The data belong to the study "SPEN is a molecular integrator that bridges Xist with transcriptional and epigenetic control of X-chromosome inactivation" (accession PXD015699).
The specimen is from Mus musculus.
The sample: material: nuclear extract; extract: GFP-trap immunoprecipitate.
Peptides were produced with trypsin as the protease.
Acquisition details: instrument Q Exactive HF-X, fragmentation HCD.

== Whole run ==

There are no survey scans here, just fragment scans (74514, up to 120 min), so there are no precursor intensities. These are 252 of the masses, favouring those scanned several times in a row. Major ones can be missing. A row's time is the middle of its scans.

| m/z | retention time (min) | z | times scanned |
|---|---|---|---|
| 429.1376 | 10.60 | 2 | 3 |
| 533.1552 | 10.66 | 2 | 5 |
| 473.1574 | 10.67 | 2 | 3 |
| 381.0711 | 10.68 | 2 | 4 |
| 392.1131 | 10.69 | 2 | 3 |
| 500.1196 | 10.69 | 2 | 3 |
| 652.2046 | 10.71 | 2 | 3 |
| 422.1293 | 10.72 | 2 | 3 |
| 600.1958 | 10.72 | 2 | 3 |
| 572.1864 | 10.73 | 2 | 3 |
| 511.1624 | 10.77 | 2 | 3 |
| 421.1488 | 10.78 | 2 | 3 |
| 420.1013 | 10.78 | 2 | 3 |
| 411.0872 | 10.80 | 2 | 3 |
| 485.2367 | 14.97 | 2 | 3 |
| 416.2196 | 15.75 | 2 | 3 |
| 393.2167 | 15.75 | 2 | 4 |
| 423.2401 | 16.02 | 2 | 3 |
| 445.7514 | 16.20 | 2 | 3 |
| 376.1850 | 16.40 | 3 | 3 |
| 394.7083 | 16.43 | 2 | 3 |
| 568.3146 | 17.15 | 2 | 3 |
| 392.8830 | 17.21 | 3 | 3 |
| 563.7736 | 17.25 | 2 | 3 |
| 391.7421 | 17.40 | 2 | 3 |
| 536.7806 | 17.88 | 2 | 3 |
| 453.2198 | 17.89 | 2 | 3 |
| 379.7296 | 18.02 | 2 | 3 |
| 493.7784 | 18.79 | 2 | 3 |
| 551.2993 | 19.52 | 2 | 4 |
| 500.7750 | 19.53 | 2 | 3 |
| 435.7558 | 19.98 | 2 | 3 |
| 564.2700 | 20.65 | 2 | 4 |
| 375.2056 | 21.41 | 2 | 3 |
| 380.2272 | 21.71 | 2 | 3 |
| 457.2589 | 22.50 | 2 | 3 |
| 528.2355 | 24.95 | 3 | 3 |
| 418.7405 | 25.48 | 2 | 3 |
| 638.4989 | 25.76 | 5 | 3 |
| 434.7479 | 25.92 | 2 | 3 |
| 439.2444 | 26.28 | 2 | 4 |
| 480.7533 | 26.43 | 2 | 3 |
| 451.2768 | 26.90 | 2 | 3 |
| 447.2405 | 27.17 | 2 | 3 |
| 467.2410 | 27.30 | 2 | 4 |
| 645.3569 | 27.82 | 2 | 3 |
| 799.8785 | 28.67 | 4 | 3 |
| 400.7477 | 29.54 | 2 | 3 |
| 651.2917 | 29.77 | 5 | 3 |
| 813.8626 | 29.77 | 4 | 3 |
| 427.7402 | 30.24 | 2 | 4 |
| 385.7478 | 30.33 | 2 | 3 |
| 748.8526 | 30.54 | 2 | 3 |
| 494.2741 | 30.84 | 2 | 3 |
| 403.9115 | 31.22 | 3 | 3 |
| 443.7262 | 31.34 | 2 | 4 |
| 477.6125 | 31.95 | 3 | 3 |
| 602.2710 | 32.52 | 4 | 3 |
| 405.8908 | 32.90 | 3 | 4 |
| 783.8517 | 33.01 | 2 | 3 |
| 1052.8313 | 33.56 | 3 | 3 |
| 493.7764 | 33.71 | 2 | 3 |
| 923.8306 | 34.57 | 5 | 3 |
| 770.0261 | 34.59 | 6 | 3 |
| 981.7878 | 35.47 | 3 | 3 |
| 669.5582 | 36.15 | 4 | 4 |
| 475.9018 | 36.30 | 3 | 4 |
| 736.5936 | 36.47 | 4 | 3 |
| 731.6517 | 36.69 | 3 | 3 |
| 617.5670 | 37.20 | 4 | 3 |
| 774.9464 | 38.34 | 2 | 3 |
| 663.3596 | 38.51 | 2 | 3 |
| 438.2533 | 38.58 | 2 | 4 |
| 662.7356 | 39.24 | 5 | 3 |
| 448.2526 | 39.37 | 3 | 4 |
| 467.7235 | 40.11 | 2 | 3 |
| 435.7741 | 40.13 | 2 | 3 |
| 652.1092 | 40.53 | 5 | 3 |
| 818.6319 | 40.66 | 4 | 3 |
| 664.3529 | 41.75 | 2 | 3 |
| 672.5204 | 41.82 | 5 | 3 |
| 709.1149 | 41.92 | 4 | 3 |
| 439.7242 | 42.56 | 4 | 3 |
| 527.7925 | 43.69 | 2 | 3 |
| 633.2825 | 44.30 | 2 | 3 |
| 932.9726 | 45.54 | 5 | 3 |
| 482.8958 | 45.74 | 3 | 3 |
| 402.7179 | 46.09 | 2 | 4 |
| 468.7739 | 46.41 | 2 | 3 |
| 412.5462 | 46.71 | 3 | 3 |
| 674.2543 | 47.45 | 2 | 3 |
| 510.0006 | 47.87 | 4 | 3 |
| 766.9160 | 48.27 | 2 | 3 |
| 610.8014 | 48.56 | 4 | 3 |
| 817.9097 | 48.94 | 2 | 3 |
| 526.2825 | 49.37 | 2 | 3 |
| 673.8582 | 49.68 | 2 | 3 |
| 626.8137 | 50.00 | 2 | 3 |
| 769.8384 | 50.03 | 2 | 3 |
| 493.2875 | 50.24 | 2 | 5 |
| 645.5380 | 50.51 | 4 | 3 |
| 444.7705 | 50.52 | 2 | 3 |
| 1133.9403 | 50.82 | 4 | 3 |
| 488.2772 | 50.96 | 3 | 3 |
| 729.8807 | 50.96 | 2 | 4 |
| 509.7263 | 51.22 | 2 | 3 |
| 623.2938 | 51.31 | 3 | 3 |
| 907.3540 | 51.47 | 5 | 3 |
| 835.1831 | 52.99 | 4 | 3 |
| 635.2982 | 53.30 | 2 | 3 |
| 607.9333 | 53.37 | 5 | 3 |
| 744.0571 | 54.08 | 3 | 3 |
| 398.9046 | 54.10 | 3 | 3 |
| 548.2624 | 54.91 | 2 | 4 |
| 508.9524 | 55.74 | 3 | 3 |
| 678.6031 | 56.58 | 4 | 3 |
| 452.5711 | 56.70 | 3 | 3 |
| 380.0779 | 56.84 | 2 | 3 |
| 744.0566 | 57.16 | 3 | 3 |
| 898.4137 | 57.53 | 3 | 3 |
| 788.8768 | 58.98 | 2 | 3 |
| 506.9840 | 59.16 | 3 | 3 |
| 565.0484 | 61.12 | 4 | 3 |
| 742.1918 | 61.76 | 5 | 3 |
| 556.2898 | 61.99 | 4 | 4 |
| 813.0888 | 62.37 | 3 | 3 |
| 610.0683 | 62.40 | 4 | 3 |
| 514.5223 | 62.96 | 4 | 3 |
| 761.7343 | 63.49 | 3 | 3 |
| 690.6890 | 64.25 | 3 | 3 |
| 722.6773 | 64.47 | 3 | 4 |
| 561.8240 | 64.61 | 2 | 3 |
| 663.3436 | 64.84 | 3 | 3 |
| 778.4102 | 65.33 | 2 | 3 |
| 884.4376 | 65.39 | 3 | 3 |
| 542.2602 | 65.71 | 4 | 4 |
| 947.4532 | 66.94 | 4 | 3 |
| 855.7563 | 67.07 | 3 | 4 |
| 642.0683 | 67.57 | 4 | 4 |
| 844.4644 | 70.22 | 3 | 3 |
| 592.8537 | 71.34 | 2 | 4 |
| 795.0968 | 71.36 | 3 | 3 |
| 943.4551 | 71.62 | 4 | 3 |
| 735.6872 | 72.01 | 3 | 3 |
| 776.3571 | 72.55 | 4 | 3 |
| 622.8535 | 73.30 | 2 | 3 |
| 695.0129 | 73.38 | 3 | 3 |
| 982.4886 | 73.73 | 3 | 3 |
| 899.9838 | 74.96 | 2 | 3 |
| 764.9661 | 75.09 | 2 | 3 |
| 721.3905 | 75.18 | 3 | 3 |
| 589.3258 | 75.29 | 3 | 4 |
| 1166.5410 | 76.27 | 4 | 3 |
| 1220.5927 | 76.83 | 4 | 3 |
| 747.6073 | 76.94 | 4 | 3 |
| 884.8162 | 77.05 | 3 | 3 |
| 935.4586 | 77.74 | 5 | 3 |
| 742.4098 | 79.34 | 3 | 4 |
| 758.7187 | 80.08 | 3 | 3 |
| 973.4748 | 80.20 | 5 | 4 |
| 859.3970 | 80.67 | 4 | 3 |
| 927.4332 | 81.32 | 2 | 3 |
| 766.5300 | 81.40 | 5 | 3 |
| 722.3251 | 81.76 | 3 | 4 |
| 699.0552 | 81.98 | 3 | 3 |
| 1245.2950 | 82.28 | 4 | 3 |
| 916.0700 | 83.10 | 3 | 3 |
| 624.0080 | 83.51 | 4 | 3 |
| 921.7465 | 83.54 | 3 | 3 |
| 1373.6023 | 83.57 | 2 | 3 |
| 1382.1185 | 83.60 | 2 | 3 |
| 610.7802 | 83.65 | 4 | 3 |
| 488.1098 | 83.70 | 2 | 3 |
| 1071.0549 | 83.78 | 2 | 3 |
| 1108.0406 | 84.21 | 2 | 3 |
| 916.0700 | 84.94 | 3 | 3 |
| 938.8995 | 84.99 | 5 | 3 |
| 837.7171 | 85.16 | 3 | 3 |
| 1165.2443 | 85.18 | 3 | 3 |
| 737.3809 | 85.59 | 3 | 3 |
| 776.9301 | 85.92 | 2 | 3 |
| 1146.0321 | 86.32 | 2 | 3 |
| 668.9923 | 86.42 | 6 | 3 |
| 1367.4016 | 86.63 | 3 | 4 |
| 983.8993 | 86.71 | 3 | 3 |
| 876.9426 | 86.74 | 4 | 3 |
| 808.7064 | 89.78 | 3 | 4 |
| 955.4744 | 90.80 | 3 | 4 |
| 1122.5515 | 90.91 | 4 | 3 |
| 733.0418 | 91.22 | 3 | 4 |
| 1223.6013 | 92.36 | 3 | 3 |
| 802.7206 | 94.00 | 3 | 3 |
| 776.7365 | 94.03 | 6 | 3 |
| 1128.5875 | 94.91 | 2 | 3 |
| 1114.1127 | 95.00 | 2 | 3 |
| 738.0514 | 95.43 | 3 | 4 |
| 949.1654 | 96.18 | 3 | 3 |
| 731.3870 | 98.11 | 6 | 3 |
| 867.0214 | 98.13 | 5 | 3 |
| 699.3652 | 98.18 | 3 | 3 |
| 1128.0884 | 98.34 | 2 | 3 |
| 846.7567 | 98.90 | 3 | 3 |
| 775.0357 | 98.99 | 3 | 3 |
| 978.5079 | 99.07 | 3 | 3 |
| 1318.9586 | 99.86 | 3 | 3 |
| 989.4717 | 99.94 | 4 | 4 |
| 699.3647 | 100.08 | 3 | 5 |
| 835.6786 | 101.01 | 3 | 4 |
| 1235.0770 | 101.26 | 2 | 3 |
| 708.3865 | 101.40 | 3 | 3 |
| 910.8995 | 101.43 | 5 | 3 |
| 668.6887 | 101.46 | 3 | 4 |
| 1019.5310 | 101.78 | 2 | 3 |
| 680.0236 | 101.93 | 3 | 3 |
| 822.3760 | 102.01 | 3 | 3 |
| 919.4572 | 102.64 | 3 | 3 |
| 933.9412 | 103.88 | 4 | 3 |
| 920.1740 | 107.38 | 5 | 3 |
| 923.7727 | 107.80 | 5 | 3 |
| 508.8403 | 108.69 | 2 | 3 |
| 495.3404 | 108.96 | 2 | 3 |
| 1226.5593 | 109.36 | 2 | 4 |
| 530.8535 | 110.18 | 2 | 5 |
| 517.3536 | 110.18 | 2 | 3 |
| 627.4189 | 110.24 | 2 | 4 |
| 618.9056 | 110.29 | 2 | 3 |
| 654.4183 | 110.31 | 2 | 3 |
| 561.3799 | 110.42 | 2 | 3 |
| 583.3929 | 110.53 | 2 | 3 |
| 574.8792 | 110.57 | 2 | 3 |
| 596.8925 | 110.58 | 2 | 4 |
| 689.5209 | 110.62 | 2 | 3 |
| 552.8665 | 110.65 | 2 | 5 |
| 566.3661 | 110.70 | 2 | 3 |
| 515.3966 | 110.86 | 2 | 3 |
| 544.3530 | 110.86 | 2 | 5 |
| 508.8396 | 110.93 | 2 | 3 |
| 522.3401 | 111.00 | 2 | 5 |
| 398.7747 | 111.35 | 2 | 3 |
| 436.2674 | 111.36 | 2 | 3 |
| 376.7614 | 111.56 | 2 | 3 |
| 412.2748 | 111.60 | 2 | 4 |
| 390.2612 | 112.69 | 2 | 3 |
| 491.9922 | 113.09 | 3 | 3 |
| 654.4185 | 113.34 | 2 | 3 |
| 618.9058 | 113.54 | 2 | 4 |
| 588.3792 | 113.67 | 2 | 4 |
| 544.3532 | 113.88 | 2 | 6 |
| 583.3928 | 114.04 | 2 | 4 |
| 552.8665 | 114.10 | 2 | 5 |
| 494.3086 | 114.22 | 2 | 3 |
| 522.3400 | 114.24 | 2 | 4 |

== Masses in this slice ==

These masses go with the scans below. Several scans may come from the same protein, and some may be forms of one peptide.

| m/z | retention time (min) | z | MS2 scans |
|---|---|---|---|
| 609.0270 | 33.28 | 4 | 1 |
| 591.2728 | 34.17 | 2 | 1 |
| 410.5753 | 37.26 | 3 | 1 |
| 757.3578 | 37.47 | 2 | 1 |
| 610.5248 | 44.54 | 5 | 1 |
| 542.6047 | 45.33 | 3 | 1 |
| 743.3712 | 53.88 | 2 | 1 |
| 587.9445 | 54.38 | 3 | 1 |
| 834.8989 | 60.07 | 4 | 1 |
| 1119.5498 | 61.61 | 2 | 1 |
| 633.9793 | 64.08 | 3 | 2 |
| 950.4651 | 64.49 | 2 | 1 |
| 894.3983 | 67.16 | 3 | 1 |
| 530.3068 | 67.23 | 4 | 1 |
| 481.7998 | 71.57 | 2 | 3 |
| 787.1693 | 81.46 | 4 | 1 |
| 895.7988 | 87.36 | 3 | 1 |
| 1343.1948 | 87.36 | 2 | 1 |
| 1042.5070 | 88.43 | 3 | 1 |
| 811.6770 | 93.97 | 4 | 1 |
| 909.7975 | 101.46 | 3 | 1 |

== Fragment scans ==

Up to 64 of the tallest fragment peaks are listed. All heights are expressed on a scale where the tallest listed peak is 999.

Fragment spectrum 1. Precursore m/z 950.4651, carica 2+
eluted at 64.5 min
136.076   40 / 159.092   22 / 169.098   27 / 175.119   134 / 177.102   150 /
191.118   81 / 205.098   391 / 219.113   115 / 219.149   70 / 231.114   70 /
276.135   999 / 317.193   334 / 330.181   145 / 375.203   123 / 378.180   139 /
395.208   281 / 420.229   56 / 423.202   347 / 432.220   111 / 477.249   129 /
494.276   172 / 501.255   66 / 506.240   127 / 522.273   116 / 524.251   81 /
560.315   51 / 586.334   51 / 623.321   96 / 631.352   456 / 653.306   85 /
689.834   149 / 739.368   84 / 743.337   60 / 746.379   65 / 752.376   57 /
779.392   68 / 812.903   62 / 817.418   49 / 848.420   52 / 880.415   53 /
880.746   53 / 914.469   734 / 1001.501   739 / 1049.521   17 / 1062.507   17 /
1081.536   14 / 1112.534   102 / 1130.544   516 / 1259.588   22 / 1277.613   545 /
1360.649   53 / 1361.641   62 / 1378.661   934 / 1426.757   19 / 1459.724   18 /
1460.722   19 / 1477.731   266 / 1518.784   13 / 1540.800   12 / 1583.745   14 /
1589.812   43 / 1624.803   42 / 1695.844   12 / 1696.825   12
Hits: {"GFAFVTFESPADAKDAAR": "99%"}
Protein: RNA binding motif protein, X-linked-like-1 (Rbmxl1, Q91VM5) (or a close relative)
Fragment assignments: y1 at 175.119; y3 at 317.193; y4 at 432.220; y5 at 560.315; y6 at 631.352; y7 at 746.379; y8 at 817.418; y9 at 914.469; y10 at 1001.501; y10++ at 501.255; y11 at 1130.544; y12 at 1277.613; y13 at 1378.661; y13++ at 689.834; y14 at 1477.731; y14++ at 739.368; y15 at 1624.803; y15++ at 812.903; y16 at 1695.844; y16++ at 848.420; b2 at 205.098; b3 at 276.135; b4 at 423.202; b5 at 522.273; b6 at 623.321; b15 at 1583.745; y11-H2O at 1112.534; y13-H2O at 1360.649; y13-NH3 at 1361.641; y14-H2O at 1459.724; b7-H2O at 752.376; a2 at 177.102; a4 at 395.208; a5 at 494.276; internal-PA at 169.098; internal-FA-CO at 191.118; internal-FA at 219.113; y14-H2O M+1 at 1460.722

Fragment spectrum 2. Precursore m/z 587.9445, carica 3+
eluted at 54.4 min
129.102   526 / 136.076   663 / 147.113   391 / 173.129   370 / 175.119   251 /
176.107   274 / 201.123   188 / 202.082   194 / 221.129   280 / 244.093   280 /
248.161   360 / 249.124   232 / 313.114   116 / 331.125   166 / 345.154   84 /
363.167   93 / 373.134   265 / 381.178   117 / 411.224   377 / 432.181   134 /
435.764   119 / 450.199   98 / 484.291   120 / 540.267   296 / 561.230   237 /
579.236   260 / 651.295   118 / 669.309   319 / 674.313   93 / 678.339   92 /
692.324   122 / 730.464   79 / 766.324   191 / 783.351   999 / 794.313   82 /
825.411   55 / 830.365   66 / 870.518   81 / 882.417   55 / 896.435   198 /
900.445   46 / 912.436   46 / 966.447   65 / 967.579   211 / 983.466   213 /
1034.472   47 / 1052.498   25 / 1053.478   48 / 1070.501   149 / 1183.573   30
Hits: {"FTNSELSSLNEEYTK": "99%"}
Protein: DNA mismatch repair protein Msh2 (Msh2, P43247)
Fragment assignments: y1 at 147.113; y2 at 248.161; y3 at 411.224; y4 at 540.267; y5 at 669.309; y6 at 783.351; y7 at 896.435; y8 at 983.466; y9 at 1070.501; b2 at 249.124; b3 at 363.167; b4 at 450.199; b5 at 579.236; b6 at 692.324; y1-H2O at 129.102; y5-H2O at 651.295; y6-NH3 at 766.324; y8-NH3 at 966.447; y9-H2O at 1052.498; y9-NH3 at 1053.478; b3-H2O at 345.154; b5-H2O at 561.230; b6-H2O at 674.313; a2 at 221.129; internal-LS-CO at 173.129; internal-LS at 201.123; internal-NS at 202.082; internal-NE at 244.093; internal-NSE-H2O at 313.114; internal-NSE at 331.125; internal-NEE at 373.134; imm(Y) at 136.076

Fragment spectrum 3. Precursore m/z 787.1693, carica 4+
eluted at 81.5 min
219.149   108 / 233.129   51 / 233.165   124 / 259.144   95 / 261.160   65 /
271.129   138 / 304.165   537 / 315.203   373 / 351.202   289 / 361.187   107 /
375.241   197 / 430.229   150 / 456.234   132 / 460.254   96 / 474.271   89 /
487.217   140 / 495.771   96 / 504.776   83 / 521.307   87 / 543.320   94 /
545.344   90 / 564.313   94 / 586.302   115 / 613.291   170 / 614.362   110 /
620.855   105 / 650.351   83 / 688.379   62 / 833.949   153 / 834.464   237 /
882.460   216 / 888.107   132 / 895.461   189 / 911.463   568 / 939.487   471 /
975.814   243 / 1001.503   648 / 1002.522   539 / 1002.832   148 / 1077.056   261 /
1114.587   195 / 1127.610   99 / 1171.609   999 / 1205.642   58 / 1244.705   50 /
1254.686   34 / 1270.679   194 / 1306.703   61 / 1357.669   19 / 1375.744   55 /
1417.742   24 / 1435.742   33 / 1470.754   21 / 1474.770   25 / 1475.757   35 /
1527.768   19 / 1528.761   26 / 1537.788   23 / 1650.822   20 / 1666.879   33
Hits: {"(ac)-VEADRPGKLFIGGLNTETNEKALEAVFGK": "99%"}
Protein: RNA binding motif protein, X-linked-like-1 (Rbmxl1, Q91VM5) (or a close relative)
Fragment assignments: y3 at 351.202; y5 at 521.307; y5++ at 261.160; y6 at 650.351; y8 at 834.464; y11 at 1205.642; y12 at 1306.703; y13 at 1435.742; y15 at 1650.822; y16++ at 882.460; y18++ at 939.487; b2 at 271.129; b5 at 613.291; b8 at 895.461; b9++ at 504.776; y13-H2O at 1417.742; b9-H2O++ at 495.771; internal-VFG at 304.165

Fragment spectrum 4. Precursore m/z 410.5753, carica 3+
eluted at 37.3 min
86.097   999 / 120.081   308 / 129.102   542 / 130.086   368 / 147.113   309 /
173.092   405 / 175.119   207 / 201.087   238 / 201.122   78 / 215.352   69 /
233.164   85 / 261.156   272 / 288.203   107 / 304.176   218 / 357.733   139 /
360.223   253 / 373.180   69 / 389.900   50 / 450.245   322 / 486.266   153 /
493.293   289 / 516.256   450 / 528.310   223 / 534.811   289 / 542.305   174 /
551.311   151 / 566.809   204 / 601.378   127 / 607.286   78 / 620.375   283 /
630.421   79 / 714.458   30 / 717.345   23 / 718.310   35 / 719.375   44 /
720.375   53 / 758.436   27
Hits: {"RFPDLNRLAK": "99%"}
Protein: DNA mismatch repair protein Msh2 (Msh2, P43247)
Fragment assignments: y1 at 147.113; y5 at 601.378; y6 at 714.458; y6++ at 357.733; b2 at 304.176; b4 at 516.256; b7++ at 450.245; b9++ at 542.305; y1-H2O at 129.102; y1-NH3 at 130.086; imm(L/I) at 86.097; imm(F) at 120.081

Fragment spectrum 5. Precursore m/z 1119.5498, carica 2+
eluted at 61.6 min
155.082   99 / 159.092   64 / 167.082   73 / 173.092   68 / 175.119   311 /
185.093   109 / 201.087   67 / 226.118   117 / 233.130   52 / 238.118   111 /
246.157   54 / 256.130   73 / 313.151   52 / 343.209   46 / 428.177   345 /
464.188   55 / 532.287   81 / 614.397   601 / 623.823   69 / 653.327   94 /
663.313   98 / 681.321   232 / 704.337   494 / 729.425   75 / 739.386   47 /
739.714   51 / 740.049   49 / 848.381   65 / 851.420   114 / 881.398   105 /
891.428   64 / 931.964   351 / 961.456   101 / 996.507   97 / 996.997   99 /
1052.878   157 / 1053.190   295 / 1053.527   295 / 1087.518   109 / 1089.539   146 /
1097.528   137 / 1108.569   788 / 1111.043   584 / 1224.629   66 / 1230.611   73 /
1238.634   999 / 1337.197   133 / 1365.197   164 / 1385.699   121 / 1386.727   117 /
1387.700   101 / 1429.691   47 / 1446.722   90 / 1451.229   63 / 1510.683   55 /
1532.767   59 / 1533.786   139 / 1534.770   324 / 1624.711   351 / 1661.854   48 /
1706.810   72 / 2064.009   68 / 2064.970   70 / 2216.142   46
Hits: {"LFDRGDFYTAHGEDALLAAR": "99%"}
Protein: DNA mismatch repair protein Msh2 (Msh2, P43247)
Fragment assignments: y1 at 175.119; y2 at 246.157; y6 at 614.397; y7 at 729.425; y12 at 1224.629; y13 at 1387.700; y14 at 1534.770; y16 at 1706.810; y17++ at 931.964; b4 at 532.287; b6 at 704.337; b7 at 851.420; b14 at 1624.711; b15++ at 848.381; b17++ at 961.456; b19 at 2064.009; prec-NH3++ at 1111.043

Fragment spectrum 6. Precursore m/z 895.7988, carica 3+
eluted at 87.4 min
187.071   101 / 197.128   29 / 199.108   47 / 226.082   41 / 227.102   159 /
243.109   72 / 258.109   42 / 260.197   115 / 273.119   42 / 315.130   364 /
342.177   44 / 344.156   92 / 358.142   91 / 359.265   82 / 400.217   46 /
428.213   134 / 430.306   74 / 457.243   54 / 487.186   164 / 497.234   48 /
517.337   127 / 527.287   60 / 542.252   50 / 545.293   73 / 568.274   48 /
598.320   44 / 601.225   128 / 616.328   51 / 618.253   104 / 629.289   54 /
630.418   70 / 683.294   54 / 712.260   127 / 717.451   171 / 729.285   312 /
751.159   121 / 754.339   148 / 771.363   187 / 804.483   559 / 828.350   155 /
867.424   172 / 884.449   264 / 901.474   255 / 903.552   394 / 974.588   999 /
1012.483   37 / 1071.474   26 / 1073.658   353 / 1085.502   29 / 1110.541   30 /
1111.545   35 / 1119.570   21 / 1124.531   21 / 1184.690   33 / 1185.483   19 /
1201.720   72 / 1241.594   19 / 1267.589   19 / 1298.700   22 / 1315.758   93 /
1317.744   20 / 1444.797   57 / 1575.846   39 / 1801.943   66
Hits: {"GEQINSAALPEMENQVAVSSLSAVIK": "99%"}
Protein: DNA mismatch repair protein Msh2 (Msh2, P43247)
Fragment assignments: y2 at 260.197; y3 at 359.265; y4 at 430.306; y5 at 517.337; y6 at 630.418; y7 at 717.451; y8 at 804.483; y9 at 903.552; y10 at 974.588; y11 at 1073.658; y12 at 1201.720; y13 at 1315.758; y14 at 1444.797; y15 at 1575.846; y17 at 1801.943; y17++ at 901.474; b2 at 187.071; b3 at 315.130; b4 at 428.213; b5 at 542.252; b6 at 629.289; b8 at 771.363; b9 at 884.449; b11 at 1110.541; b12 at 1241.594; y12-NH3 at 1184.690; b7-NH3 at 683.294; b8-NH3 at 754.339; b9-NH3 at 867.424; a4 at 400.217; internal-PE-CO at 199.108; internal-PE at 227.102; internal-NQ at 243.109; internal-EQ at 258.109; internal-NSA at 273.119; internal-NQV at 342.177; internal-NSAA at 344.156; internal-PEM at 358.142; internal-PEME at 487.186; internal-PEMEN at 601.225; internal-PEMENQ at 729.285; b11 M+1 at 1111.545

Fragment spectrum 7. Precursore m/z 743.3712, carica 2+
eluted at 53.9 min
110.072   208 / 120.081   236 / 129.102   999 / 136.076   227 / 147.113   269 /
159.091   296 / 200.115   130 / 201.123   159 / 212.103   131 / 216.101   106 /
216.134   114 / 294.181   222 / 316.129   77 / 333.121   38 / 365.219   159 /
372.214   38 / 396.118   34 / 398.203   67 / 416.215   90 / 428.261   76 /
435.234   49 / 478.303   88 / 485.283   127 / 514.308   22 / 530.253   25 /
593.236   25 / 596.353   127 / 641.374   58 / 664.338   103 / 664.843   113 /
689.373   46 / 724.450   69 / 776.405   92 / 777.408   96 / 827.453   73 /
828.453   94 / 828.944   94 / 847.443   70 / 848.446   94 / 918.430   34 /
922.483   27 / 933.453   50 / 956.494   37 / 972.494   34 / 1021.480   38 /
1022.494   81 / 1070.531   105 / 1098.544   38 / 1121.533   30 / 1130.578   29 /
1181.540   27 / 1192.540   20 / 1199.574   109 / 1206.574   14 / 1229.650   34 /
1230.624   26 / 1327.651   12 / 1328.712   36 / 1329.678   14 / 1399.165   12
Hits: {"ASKENEWYLAFK": "99%"}
Protein: DNA mismatch repair protein Msh2 (Msh2, P43247)
Fragment assignments: y1 at 147.113; y2 at 294.181; y3 at 365.219; y4 at 478.303; y5 at 641.374; y6 at 827.453; y7 at 956.494; y8 at 1070.531; y9 at 1199.574; y10 at 1327.651; y10++ at 664.338; b4 at 416.215; b5 at 530.253; b9 at 1121.533; y1-H2O at 129.102; b4-H2O at 398.203; internal-NEWY at 593.236; imm(F) at 120.081; imm(Y) at 136.076; imm(W) at 159.091; y10++ M+1 at 664.843

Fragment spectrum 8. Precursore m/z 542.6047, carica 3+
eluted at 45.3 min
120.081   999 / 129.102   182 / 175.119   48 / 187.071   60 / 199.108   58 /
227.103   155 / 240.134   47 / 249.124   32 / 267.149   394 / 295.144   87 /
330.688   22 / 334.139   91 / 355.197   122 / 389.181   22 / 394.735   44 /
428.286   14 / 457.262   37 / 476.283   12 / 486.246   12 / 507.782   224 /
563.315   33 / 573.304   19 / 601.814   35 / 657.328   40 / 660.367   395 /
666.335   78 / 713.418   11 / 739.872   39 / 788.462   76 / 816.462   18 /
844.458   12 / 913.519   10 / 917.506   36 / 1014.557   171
Hits: {"FFEGMPEKPSTTVR": "99%"}
Protein: DNA mismatch repair protein Msh2 (Msh2, P43247)
Fragment assignments: y1 at 175.119; y4 at 476.283; y5 at 563.315; y6 at 660.367; y6++ at 330.688; y7 at 788.462; y7++ at 394.735; y8 at 917.506; y9 at 1014.557; y9++ at 507.782; y10++ at 573.304; y11++ at 601.814; y12++ at 666.335; y13++ at 739.872; b2 at 295.144; y12-H2O++ at 657.328; a2 at 267.149; internal-EG at 187.071; internal-PE-CO at 199.108; internal-PE at 227.103; internal-FEG at 334.139; internal-PEK at 355.197; imm(F) at 120.081

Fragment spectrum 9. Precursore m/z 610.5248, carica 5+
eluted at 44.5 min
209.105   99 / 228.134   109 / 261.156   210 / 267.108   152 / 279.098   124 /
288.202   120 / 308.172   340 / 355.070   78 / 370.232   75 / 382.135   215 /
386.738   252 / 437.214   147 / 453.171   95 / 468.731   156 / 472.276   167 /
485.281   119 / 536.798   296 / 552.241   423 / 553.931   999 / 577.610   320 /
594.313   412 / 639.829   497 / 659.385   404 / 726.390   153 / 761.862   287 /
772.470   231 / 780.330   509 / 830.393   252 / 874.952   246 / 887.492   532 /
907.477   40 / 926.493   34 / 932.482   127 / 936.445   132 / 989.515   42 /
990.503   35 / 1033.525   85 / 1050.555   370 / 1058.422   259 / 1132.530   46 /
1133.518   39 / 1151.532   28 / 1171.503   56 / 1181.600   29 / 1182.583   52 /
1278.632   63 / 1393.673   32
Hits: {"KNVRDEAGRPVQTPAEIDEGFPLTRPR": "90%"}
Protein: LOC72520 protein (LOC72520, Q811J2)
Fragment assignments: y6++ at 370.232; y8++ at 472.276; y9++ at 536.798; y10++ at 594.313; b13++ at 726.390; b16++ at 874.952
Likely co-fragmented peptide: VAHEDPMYDIIRENK, charge 3, m/z 610.63; its peaks: y2 at 261.156; b3 at 308.172; b4 at 437.214; b5 at 552.241; y5 at 659.385; y6 at 772.470; b7 at 780.330; y7 at 887.492; y8 at 1050.555; b9 at 1058.422; b10 at 1171.503; y9 at 1181.600; y11 at 1393.673

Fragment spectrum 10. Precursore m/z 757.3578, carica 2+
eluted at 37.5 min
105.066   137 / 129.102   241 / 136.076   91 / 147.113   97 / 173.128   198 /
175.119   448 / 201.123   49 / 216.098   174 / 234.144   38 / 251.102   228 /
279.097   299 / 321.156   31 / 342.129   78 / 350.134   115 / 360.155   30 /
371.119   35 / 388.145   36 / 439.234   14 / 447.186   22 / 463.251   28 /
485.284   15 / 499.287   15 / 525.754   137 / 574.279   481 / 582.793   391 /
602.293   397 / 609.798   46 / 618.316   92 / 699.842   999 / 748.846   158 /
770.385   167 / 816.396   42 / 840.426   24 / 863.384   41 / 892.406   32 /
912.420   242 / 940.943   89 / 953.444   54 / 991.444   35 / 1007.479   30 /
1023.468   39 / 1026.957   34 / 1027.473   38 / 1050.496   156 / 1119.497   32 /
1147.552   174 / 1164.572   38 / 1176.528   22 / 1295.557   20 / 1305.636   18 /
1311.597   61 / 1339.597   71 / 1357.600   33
Hits: {"DYAPPPRDYTYR": "99%"}
Protein: RNA binding motif protein, X-linked-like-1 (Rbmxl1, Q91VM5) (or a close relative)
Fragment assignments: y1 at 175.119; y3 at 439.234; y4 at 602.293; y9 at 1164.572; y9++ at 582.793; y10++ at 618.316; y11++ at 699.842; b2 at 279.097; b3 at 350.134; b4 at 447.186; b8 at 912.420; b10 at 1176.528; b11 at 1339.597; y2-NH3 at 321.156; y7-NH3 at 953.444; y8-NH3 at 1050.496; y8-NH3++ at 525.754; y9-NH3 at 1147.552; y9-NH3++ at 574.279; y10-NH3++ at 609.798; a2 at 251.102; a11 at 1311.597; prec-NH3++ at 748.846; imm(Y) at 136.076

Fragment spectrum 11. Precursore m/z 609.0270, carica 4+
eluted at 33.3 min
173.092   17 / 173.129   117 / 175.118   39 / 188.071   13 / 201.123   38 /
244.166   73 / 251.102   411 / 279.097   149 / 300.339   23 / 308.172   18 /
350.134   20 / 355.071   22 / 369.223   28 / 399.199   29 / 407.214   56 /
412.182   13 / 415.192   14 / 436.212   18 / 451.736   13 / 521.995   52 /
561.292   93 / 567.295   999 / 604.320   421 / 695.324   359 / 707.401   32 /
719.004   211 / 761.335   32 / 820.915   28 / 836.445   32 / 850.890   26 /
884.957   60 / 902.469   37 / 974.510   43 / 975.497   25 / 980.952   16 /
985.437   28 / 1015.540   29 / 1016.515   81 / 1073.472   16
Compared with scan 10, the neutral mass is about 919.38 Da heavier. Recurring here: scan 10's b2, b3 and y1.
Hits: {"DYAPPPRDYTYRDYSHSSSR": "90%"}
Protein: RNA binding motif protein, X-linked-like-1 (Rbmxl1, Q91VM5)
Fragment assignments: y1 at 175.118; y4 at 436.212; y7++ at 412.182; y12++ at 761.335; y17+++ at 695.324; y18+++ at 719.004; b2 at 279.097; b3 at 350.134; b7++ at 399.199; y16-NH3++ at 985.437; a2 at 251.102

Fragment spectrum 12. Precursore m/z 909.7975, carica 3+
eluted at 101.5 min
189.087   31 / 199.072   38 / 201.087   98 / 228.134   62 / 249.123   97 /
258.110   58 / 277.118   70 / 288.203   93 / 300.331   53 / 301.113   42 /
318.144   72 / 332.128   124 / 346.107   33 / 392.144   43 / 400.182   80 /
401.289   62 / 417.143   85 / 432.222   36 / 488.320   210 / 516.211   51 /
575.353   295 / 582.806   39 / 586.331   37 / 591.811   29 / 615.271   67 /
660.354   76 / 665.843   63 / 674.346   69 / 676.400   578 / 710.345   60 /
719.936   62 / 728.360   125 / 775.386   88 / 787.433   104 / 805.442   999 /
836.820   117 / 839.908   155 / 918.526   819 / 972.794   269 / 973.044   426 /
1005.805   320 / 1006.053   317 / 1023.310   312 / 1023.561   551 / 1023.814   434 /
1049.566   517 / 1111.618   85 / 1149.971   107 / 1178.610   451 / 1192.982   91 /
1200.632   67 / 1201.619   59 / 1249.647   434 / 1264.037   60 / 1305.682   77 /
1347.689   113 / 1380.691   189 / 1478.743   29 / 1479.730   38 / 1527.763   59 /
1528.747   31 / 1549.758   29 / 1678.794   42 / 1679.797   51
Hits: {"VGAGDSQLKGVSTFMAEM(ox)LETASILR": "90%"}
Protein: DNA mismatch repair protein Msh2 (Msh2, P43247)
Fragment assignments: y2 at 288.203; y3 at 401.289; y4 at 488.320; y9 at 1049.566; y10 at 1178.610; y11 at 1249.647; y12 at 1380.691; y13 at 1527.763; b3 at 228.134; b5 at 400.182; b7 at 615.271; b8 at 728.360; b13 at 1200.632; b14 at 1347.689; b14++ at 674.346; b15 at 1478.743; b16 at 1549.758; b16++ at 775.386; b17 at 1678.794; b17++ at 839.908; b8-H2O at 710.345; b13-H2O++ at 591.811; b14-NH3++ at 665.843; internal-GAGD at 301.113; internal-MAE at 332.128; b17 M+1 at 1679.797

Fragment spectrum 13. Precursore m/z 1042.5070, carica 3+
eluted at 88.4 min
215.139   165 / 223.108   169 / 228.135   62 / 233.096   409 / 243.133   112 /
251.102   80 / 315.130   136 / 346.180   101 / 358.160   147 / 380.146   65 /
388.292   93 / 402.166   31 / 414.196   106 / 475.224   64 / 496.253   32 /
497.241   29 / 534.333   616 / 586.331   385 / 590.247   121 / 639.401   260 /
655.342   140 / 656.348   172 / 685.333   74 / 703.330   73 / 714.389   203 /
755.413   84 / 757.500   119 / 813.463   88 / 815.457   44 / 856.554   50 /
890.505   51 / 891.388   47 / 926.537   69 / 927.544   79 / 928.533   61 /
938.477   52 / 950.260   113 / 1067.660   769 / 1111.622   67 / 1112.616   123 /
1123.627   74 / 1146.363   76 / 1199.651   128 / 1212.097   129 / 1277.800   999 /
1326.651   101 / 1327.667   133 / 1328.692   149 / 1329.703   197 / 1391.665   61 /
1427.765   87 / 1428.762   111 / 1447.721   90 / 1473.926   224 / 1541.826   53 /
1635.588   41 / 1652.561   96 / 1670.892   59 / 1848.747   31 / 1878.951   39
Hits: {"TMLEDLGMDDEGDDDPVPLPNVNAAILKK": "90%"}
Protein: S-phase kinase-associated protein 1 (Skp1, Q9WTX5)
Fragment assignments: y3 at 388.292; y7 at 757.500; y8 at 856.554; y10 at 1067.660; y10++ at 534.333; y12 at 1277.800; y12++ at 639.401; y14 at 1473.926; y23++ at 1212.097; b2 at 233.096; b3 at 346.180; b4 at 475.224; b5 at 590.247; b6 at 703.330; b8 at 891.388; b15 at 1652.561; b17 at 1848.747; b6-H2O at 685.333; internal-LE-CO at 215.139; internal-LE at 243.133; internal-LED at 358.160; internal-PNVNA at 496.253

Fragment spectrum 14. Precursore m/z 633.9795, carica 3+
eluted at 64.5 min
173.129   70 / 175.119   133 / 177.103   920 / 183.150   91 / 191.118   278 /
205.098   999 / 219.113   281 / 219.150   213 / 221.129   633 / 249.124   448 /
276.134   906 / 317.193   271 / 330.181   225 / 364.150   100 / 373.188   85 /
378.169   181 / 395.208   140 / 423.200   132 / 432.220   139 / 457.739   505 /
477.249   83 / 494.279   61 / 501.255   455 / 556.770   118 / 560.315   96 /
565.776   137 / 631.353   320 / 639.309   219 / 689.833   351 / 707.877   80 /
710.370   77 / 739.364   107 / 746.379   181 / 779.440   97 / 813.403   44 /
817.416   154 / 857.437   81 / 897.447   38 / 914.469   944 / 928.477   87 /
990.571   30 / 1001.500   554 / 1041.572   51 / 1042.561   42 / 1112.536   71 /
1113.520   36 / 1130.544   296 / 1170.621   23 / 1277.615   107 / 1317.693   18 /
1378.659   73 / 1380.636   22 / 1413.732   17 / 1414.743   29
Same neutral mass as scan 1, at another charge and at about the same time. Shared peaks include scan 1's y9, y10, y10++, y11, y12, y13, y13++ and y14++.
Hits: {"GFAFVTFESPADAKDAAR": "99%"}
Protein: RNA binding motif protein, X-linked-like-1 (Rbmxl1, Q91VM5) (or a close relative)
Fragment assignments: y1 at 175.119; y3 at 317.193; y4 at 432.220; y5 at 560.315; y6 at 631.353; y7 at 746.379; y8 at 817.416; y9 at 914.469; y9++ at 457.739; y10 at 1001.500; y10++ at 501.255; y11 at 1130.544; y11++ at 565.776; y12 at 1277.615; y12++ at 639.309; y13 at 1378.659; y13++ at 689.833; y14++ at 739.364; b2 at 205.098; b3 at 276.134; b4 at 423.200; y9-NH3 at 897.447; y11-H2O at 1112.536; y11-NH3 at 1113.520; y11-H2O++ at 556.770; a2 at 177.103; a4 at 395.208; internal-FA-CO at 191.118; internal-FA at 219.113; internal-TF-CO at 221.129; internal-TF at 249.124; internal-FES at 364.150; internal-TFE at 378.169

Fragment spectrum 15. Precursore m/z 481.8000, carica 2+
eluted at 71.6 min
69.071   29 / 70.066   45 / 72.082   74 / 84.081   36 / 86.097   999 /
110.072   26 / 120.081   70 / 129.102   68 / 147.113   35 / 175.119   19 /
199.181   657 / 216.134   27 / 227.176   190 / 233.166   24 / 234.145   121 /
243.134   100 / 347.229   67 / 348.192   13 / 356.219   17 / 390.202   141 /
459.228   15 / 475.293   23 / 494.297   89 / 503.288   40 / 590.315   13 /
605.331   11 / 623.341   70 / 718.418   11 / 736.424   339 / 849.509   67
Hits: {"IILEFLSK": "99%"}
Protein: DNA mismatch repair protein Msh2 (Msh2, P43247)
Fragment assignments: y1 at 147.113; y2 at 234.145; y3 at 347.229; y4 at 494.297; y5 at 623.341; y6 at 736.424; y7 at 849.509; b2 at 227.176; y1-H2O at 129.102; y2-H2O at 216.134; y5-H2O at 605.331; y6-H2O at 718.418; a2 at 199.181; internal-LE at 243.134; internal-FLS at 348.192; internal-ILE at 356.219; internal-LEF at 390.202; internal-ILEF at 503.288; imm(K-NH3) at 84.081; imm(L/I) at 86.097; imm(F) at 120.081

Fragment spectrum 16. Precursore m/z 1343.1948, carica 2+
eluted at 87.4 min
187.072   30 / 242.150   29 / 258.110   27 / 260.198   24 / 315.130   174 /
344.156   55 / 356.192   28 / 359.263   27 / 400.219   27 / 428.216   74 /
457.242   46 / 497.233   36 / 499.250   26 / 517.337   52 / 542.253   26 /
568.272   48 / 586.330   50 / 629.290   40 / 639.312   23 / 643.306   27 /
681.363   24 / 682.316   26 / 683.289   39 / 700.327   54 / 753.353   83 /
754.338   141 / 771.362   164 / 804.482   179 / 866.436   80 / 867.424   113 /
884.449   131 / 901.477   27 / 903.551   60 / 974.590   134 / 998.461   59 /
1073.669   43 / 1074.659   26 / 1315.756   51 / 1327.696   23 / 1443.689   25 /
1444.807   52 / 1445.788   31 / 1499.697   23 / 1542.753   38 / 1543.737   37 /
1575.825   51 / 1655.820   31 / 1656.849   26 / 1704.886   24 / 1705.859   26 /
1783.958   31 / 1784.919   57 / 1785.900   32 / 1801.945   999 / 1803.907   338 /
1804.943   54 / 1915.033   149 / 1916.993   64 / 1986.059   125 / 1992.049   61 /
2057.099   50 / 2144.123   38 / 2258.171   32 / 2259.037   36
The same neutral mass as scan 6, in a different charge state and at about the same time. Shared peaks include scan 6's y9, y10, y11, y13, y14, y15, y17 and y17++.
Hits: {"GEQINSAALPEMENQVAVSSLSAVIK": "99%"}
Protein: DNA mismatch repair protein Msh2 (Msh2, P43247)
Fragment assignments: y2 at 260.198; y3 at 359.263; y5 at 517.337; y8 at 804.482; y9 at 903.551; y10 at 974.590; y11 at 1073.669; y13 at 1315.756; y14 at 1444.807; y15 at 1575.825; y16 at 1704.886; y17 at 1801.945; y17++ at 901.477; y18 at 1915.033; y19 at 1986.059; y20 at 2057.099; y21 at 2144.123; y22 at 2258.171; b2 at 187.072; b3 at 315.130; b4 at 428.216; b5 at 542.253; b6 at 629.290; b7 at 700.327; b8 at 771.362; b9 at 884.449; y17-NH3 at 1784.919; b7-H2O at 682.316; b7-NH3 at 683.289; b8-H2O at 753.353; b8-NH3 at 754.338; b9-H2O at 866.436; b9-NH3 at 867.424; a4 at 400.219; internal-QI at 242.150; internal-EQ at 258.110; internal-NSAA at 344.156; internal-QIN at 356.192

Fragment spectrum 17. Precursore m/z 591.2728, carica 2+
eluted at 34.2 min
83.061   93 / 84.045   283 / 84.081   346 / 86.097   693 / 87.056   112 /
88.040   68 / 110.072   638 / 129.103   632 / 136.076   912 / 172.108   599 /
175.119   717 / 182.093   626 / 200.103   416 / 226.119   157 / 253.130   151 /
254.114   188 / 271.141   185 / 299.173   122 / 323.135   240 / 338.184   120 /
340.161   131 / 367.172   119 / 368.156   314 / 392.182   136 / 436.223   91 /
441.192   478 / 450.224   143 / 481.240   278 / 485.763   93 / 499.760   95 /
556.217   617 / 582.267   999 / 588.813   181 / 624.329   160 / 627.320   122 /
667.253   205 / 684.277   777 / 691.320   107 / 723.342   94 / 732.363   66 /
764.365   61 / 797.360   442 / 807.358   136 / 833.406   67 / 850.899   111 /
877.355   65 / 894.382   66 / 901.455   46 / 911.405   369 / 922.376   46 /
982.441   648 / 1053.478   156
Hits: {"QAANLQDCYR": "99%"}
Protein: DNA mismatch repair protein Msh2 (Msh2, P43247)
Fragment assignments: y1 at 175.119; y2 at 338.184; y3 at 441.192; y4 at 556.217; y5 at 684.277; y6 at 797.360; y7 at 911.405; y8 at 982.441; y9 at 1053.478; b2 at 200.103; b3 at 271.141; y5-NH3 at 667.253; y7-NH3 at 894.382; b2-H2O at 182.093; b3-H2O at 253.130; b3-NH3 at 254.114; b4-H2O at 367.172; b4-NH3 at 368.156; b5-NH3 at 481.240; b7-H2O at 723.342; a2 at 172.108; prec-H2O++ at 582.267; internal-ANL at 299.173; imm(Q-NH3) at 84.045; imm(L/I) at 86.097; imm(N) at 87.056; imm(D) at 88.040; imm(Y) at 136.076

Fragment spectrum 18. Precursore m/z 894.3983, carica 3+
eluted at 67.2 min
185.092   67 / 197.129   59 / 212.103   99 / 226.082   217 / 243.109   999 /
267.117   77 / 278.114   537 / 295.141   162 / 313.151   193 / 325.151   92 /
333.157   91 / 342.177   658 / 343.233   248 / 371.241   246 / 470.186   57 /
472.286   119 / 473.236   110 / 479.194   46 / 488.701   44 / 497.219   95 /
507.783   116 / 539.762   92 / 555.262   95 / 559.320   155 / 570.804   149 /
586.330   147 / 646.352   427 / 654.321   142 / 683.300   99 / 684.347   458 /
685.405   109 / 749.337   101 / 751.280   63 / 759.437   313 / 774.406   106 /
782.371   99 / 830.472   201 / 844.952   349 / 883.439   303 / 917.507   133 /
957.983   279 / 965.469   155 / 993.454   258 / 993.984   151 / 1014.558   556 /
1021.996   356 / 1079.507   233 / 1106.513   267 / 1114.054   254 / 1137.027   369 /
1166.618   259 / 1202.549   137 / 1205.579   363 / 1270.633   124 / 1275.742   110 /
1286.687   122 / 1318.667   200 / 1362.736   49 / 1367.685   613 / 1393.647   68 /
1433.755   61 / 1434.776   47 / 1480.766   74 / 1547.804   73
Hits: {"GGYMDDGGYSMNFNMSSSR(me)GPLPVK": "35%"}
Protein: RNA binding motif protein, X-linked-like-1 (Rbmxl1, Q91VM5), if the peptide is right
Fragment assignments: y3 at 343.233; y12 at 1286.687; y13 at 1433.755; y14 at 1547.804; y14++ at 774.406; y16++ at 883.439; y19++ at 1021.996; y20++ at 1079.507; y21++ at 1137.027; y22++ at 1202.549; b3 at 278.114

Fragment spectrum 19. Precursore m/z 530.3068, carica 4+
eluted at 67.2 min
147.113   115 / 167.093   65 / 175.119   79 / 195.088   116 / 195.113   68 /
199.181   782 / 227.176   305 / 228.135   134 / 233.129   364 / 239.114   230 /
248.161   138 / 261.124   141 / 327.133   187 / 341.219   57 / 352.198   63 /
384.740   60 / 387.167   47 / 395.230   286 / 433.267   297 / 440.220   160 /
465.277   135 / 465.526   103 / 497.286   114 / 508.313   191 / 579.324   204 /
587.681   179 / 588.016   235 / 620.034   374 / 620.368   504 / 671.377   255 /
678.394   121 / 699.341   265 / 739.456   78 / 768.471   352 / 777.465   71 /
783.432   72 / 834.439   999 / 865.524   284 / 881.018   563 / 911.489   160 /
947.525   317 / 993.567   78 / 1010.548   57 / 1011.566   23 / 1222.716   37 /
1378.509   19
Hits: {"YPPPWVRPFLPPLRPGTK": "90%"}
Protein: LOC72520 protein (LOC72520, Q811J2)
Fragment assignments: y1 at 147.113; y2 at 248.161; y7 at 768.471; y7++ at 384.740; y8 at 865.524; y8++ at 433.267; y13++ at 739.456; y15++ at 881.018; y15+++ at 587.681; y16+++ at 620.034; y16++++ at 465.277; b2 at 261.124; a2 at 233.129; internal-PWVRPF at 783.432; y16++++ M+1 at 465.526; y15+++ M+1 at 588.016; y16+++ M+1 at 620.368
Likely co-fragmented peptide: ILYYIFTK, charge 2, m/z 530.81; its peaks: b2 at 227.176; y3 at 395.230; y4 at 508.313; y5 at 671.377; y6 at 834.439; y7 at 947.525

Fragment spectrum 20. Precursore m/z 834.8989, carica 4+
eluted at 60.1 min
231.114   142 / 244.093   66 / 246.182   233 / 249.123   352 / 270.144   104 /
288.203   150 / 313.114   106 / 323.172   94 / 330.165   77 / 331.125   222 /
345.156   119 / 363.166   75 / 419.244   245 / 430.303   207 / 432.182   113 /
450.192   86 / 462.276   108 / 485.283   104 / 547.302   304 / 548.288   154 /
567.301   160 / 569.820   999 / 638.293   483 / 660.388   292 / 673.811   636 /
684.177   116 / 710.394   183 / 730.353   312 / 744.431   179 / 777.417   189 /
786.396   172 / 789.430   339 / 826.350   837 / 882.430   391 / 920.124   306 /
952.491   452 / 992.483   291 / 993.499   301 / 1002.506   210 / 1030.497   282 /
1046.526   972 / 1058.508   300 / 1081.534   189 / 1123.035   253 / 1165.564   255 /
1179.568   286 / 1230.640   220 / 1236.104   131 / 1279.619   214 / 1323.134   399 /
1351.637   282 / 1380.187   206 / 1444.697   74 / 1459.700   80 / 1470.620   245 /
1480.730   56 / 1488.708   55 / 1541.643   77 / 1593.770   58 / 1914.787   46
Compared with scan 2, the neutral mass is about 1574.75 Da heavier. Recurring here: that scan's b2, b3 and b4.
Hits: {"FTNSELSSLNEEYTKNKGEYEEAQDAIVK": "99%"}
Protein: DNA mismatch repair protein Msh2 (Msh2, P43247)
Fragment assignments: y2 at 246.182; y4 at 430.303; y7 at 744.431; y9 at 1002.506; y10 at 1165.564; y12 at 1351.637; y14 at 1593.770; y17++ at 993.499; y20++ at 1179.568; y21++ at 1236.104; y22++ at 1279.619; y23++ at 1323.134; y23+++ at 882.430; y24+++ at 920.124; b2 at 249.123; b3 at 363.166; b4 at 450.192; b2-H2O at 231.114; b3-H2O at 345.156; b4-H2O at 432.182; internal-NSE-H2O at 313.114; internal-SEL at 330.165; internal-NSE at 331.125

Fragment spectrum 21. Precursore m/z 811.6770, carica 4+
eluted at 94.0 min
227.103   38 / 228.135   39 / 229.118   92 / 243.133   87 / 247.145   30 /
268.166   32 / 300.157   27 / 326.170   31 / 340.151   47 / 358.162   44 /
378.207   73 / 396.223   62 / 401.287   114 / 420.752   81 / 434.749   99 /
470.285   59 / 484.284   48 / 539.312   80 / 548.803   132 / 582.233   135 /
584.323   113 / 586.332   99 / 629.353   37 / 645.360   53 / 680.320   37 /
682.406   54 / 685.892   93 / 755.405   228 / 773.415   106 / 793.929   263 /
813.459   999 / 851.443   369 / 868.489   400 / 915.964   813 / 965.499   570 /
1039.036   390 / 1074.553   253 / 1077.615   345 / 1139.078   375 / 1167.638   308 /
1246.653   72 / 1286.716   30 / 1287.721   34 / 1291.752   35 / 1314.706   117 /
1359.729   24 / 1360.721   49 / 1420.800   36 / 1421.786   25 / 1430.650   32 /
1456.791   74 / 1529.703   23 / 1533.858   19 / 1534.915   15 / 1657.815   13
Hits: {"IEERLNLVEAFVEDSELRQSLQEDLLR": "99%"}
Protein: DNA mismatch repair protein Msh2 (Msh2, P43247)
Fragment assignments: y3 at 401.287; y5 at 645.360; y6 at 773.415; y10++ at 629.353; y11++ at 685.892; y13++ at 793.929; y14++ at 851.443; y15++ at 915.964; y16++ at 965.499; y17++ at 1039.036; y18++ at 1074.553; y19++ at 1139.078; b2 at 243.133; b6 at 755.405; b6++ at 378.207; b7 at 868.489; b7++ at 434.749; b8++ at 484.284; b9++ at 548.803; b10 at 1167.638; b10++ at 584.323; b11 at 1314.706; a11 at 1286.716; internal-LN at 228.135; internal-VE at 229.118; internal-FV at 247.145; internal-VEA at 300.157; internal-EDL-H2O at 340.151; internal-EDL at 358.162; a11 M+1 at 1287.721

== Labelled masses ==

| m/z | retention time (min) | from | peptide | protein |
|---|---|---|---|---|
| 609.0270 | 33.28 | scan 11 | DYAPPPRDYTYRDYSHSSSR | Rbmxl1 |
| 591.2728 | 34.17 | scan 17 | QAANLQDCYR | Msh2 |
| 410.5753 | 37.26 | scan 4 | RFPDLNRLAK | Msh2 |
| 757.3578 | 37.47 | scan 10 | DYAPPPRDYTYR | Rbmxl1 (or a close relative) |
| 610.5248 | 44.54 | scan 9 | KNVRDEAGRPVQTPAEIDEGFPLTRPR | LOC72520 protein (Q811J2) |
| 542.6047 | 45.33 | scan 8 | FFEGMPEKPSTTVR | Msh2 |
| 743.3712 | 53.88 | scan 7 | ASKENEWYLAFK | Msh2 |
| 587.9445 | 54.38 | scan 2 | FTNSELSSLNEEYTK | Msh2 |
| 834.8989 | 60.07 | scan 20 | FTNSELSSLNEEYTKNKGEYEEAQDAIVK | Msh2 |
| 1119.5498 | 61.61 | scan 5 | LFDRGDFYTAHGEDALLAAR | Msh2 |
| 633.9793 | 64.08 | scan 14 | GFAFVTFESPADAKDAAR | Rbmxl1 (or a close relative) |
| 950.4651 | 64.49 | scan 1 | GFAFVTFESPADAKDAAR | Rbmxl1 (or a close relative) |
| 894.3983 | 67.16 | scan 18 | GGYMDDGGYSMNFNMSSSR(me)GPLPVK (only a guess) | Rbmxl1, if the peptide is right |
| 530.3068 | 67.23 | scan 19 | YPPPWVRPFLPPLRPGTK | LOC72520 protein (Q811J2) |
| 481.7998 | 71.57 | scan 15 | IILEFLSK | Msh2 |
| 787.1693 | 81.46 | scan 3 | (ac)-VEADRPGKLFIGGLNTETNEKALEAVFGK | Rbmxl1 (or a close relative) |
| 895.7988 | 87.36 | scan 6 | GEQINSAALPEMENQVAVSSLSAVIK | Msh2 |
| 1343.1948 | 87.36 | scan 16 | GEQINSAALPEMENQVAVSSLSAVIK | Msh2 |
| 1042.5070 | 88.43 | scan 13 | TMLEDLGMDDEGDDDPVPLPNVNAAILKK | Skp1 |
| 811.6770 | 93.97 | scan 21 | IEERLNLVEAFVEDSELRQSLQEDLLR | Msh2 |
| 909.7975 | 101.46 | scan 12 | VGAGDSQLKGVSTFMAEM(ox)LETASILR | Msh2 |

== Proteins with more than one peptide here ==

- Scans 1, 3, 10, 11 and 14: 4 peptides of RNA binding motif protein, X-linked-like-1 (Rbmxl1, Q91VM5). These scans cover residues 2-30, 50-67 and 230-249 of its 388 residues. 3 of the peptides could also come from a close relative. Scan 18 may belong here too.
- Scans 2, 4, 5, 6, 7, 8, 12, 15, 16, 17, 20 and 21: 11 peptides of DNA mismatch repair protein Msh2 (Msh2, P43247). These scans cover residues 22-55, 111-122, 250-275, 356-392, 397-406, 551-579, 712-737 and 883-890 of its 935 residues.
- Scans 9 and 19: 2 peptides of LOC72520 protein (LOC72520, Q811J2). These scans cover residues 141-158 and 340-366 of its 496 residues.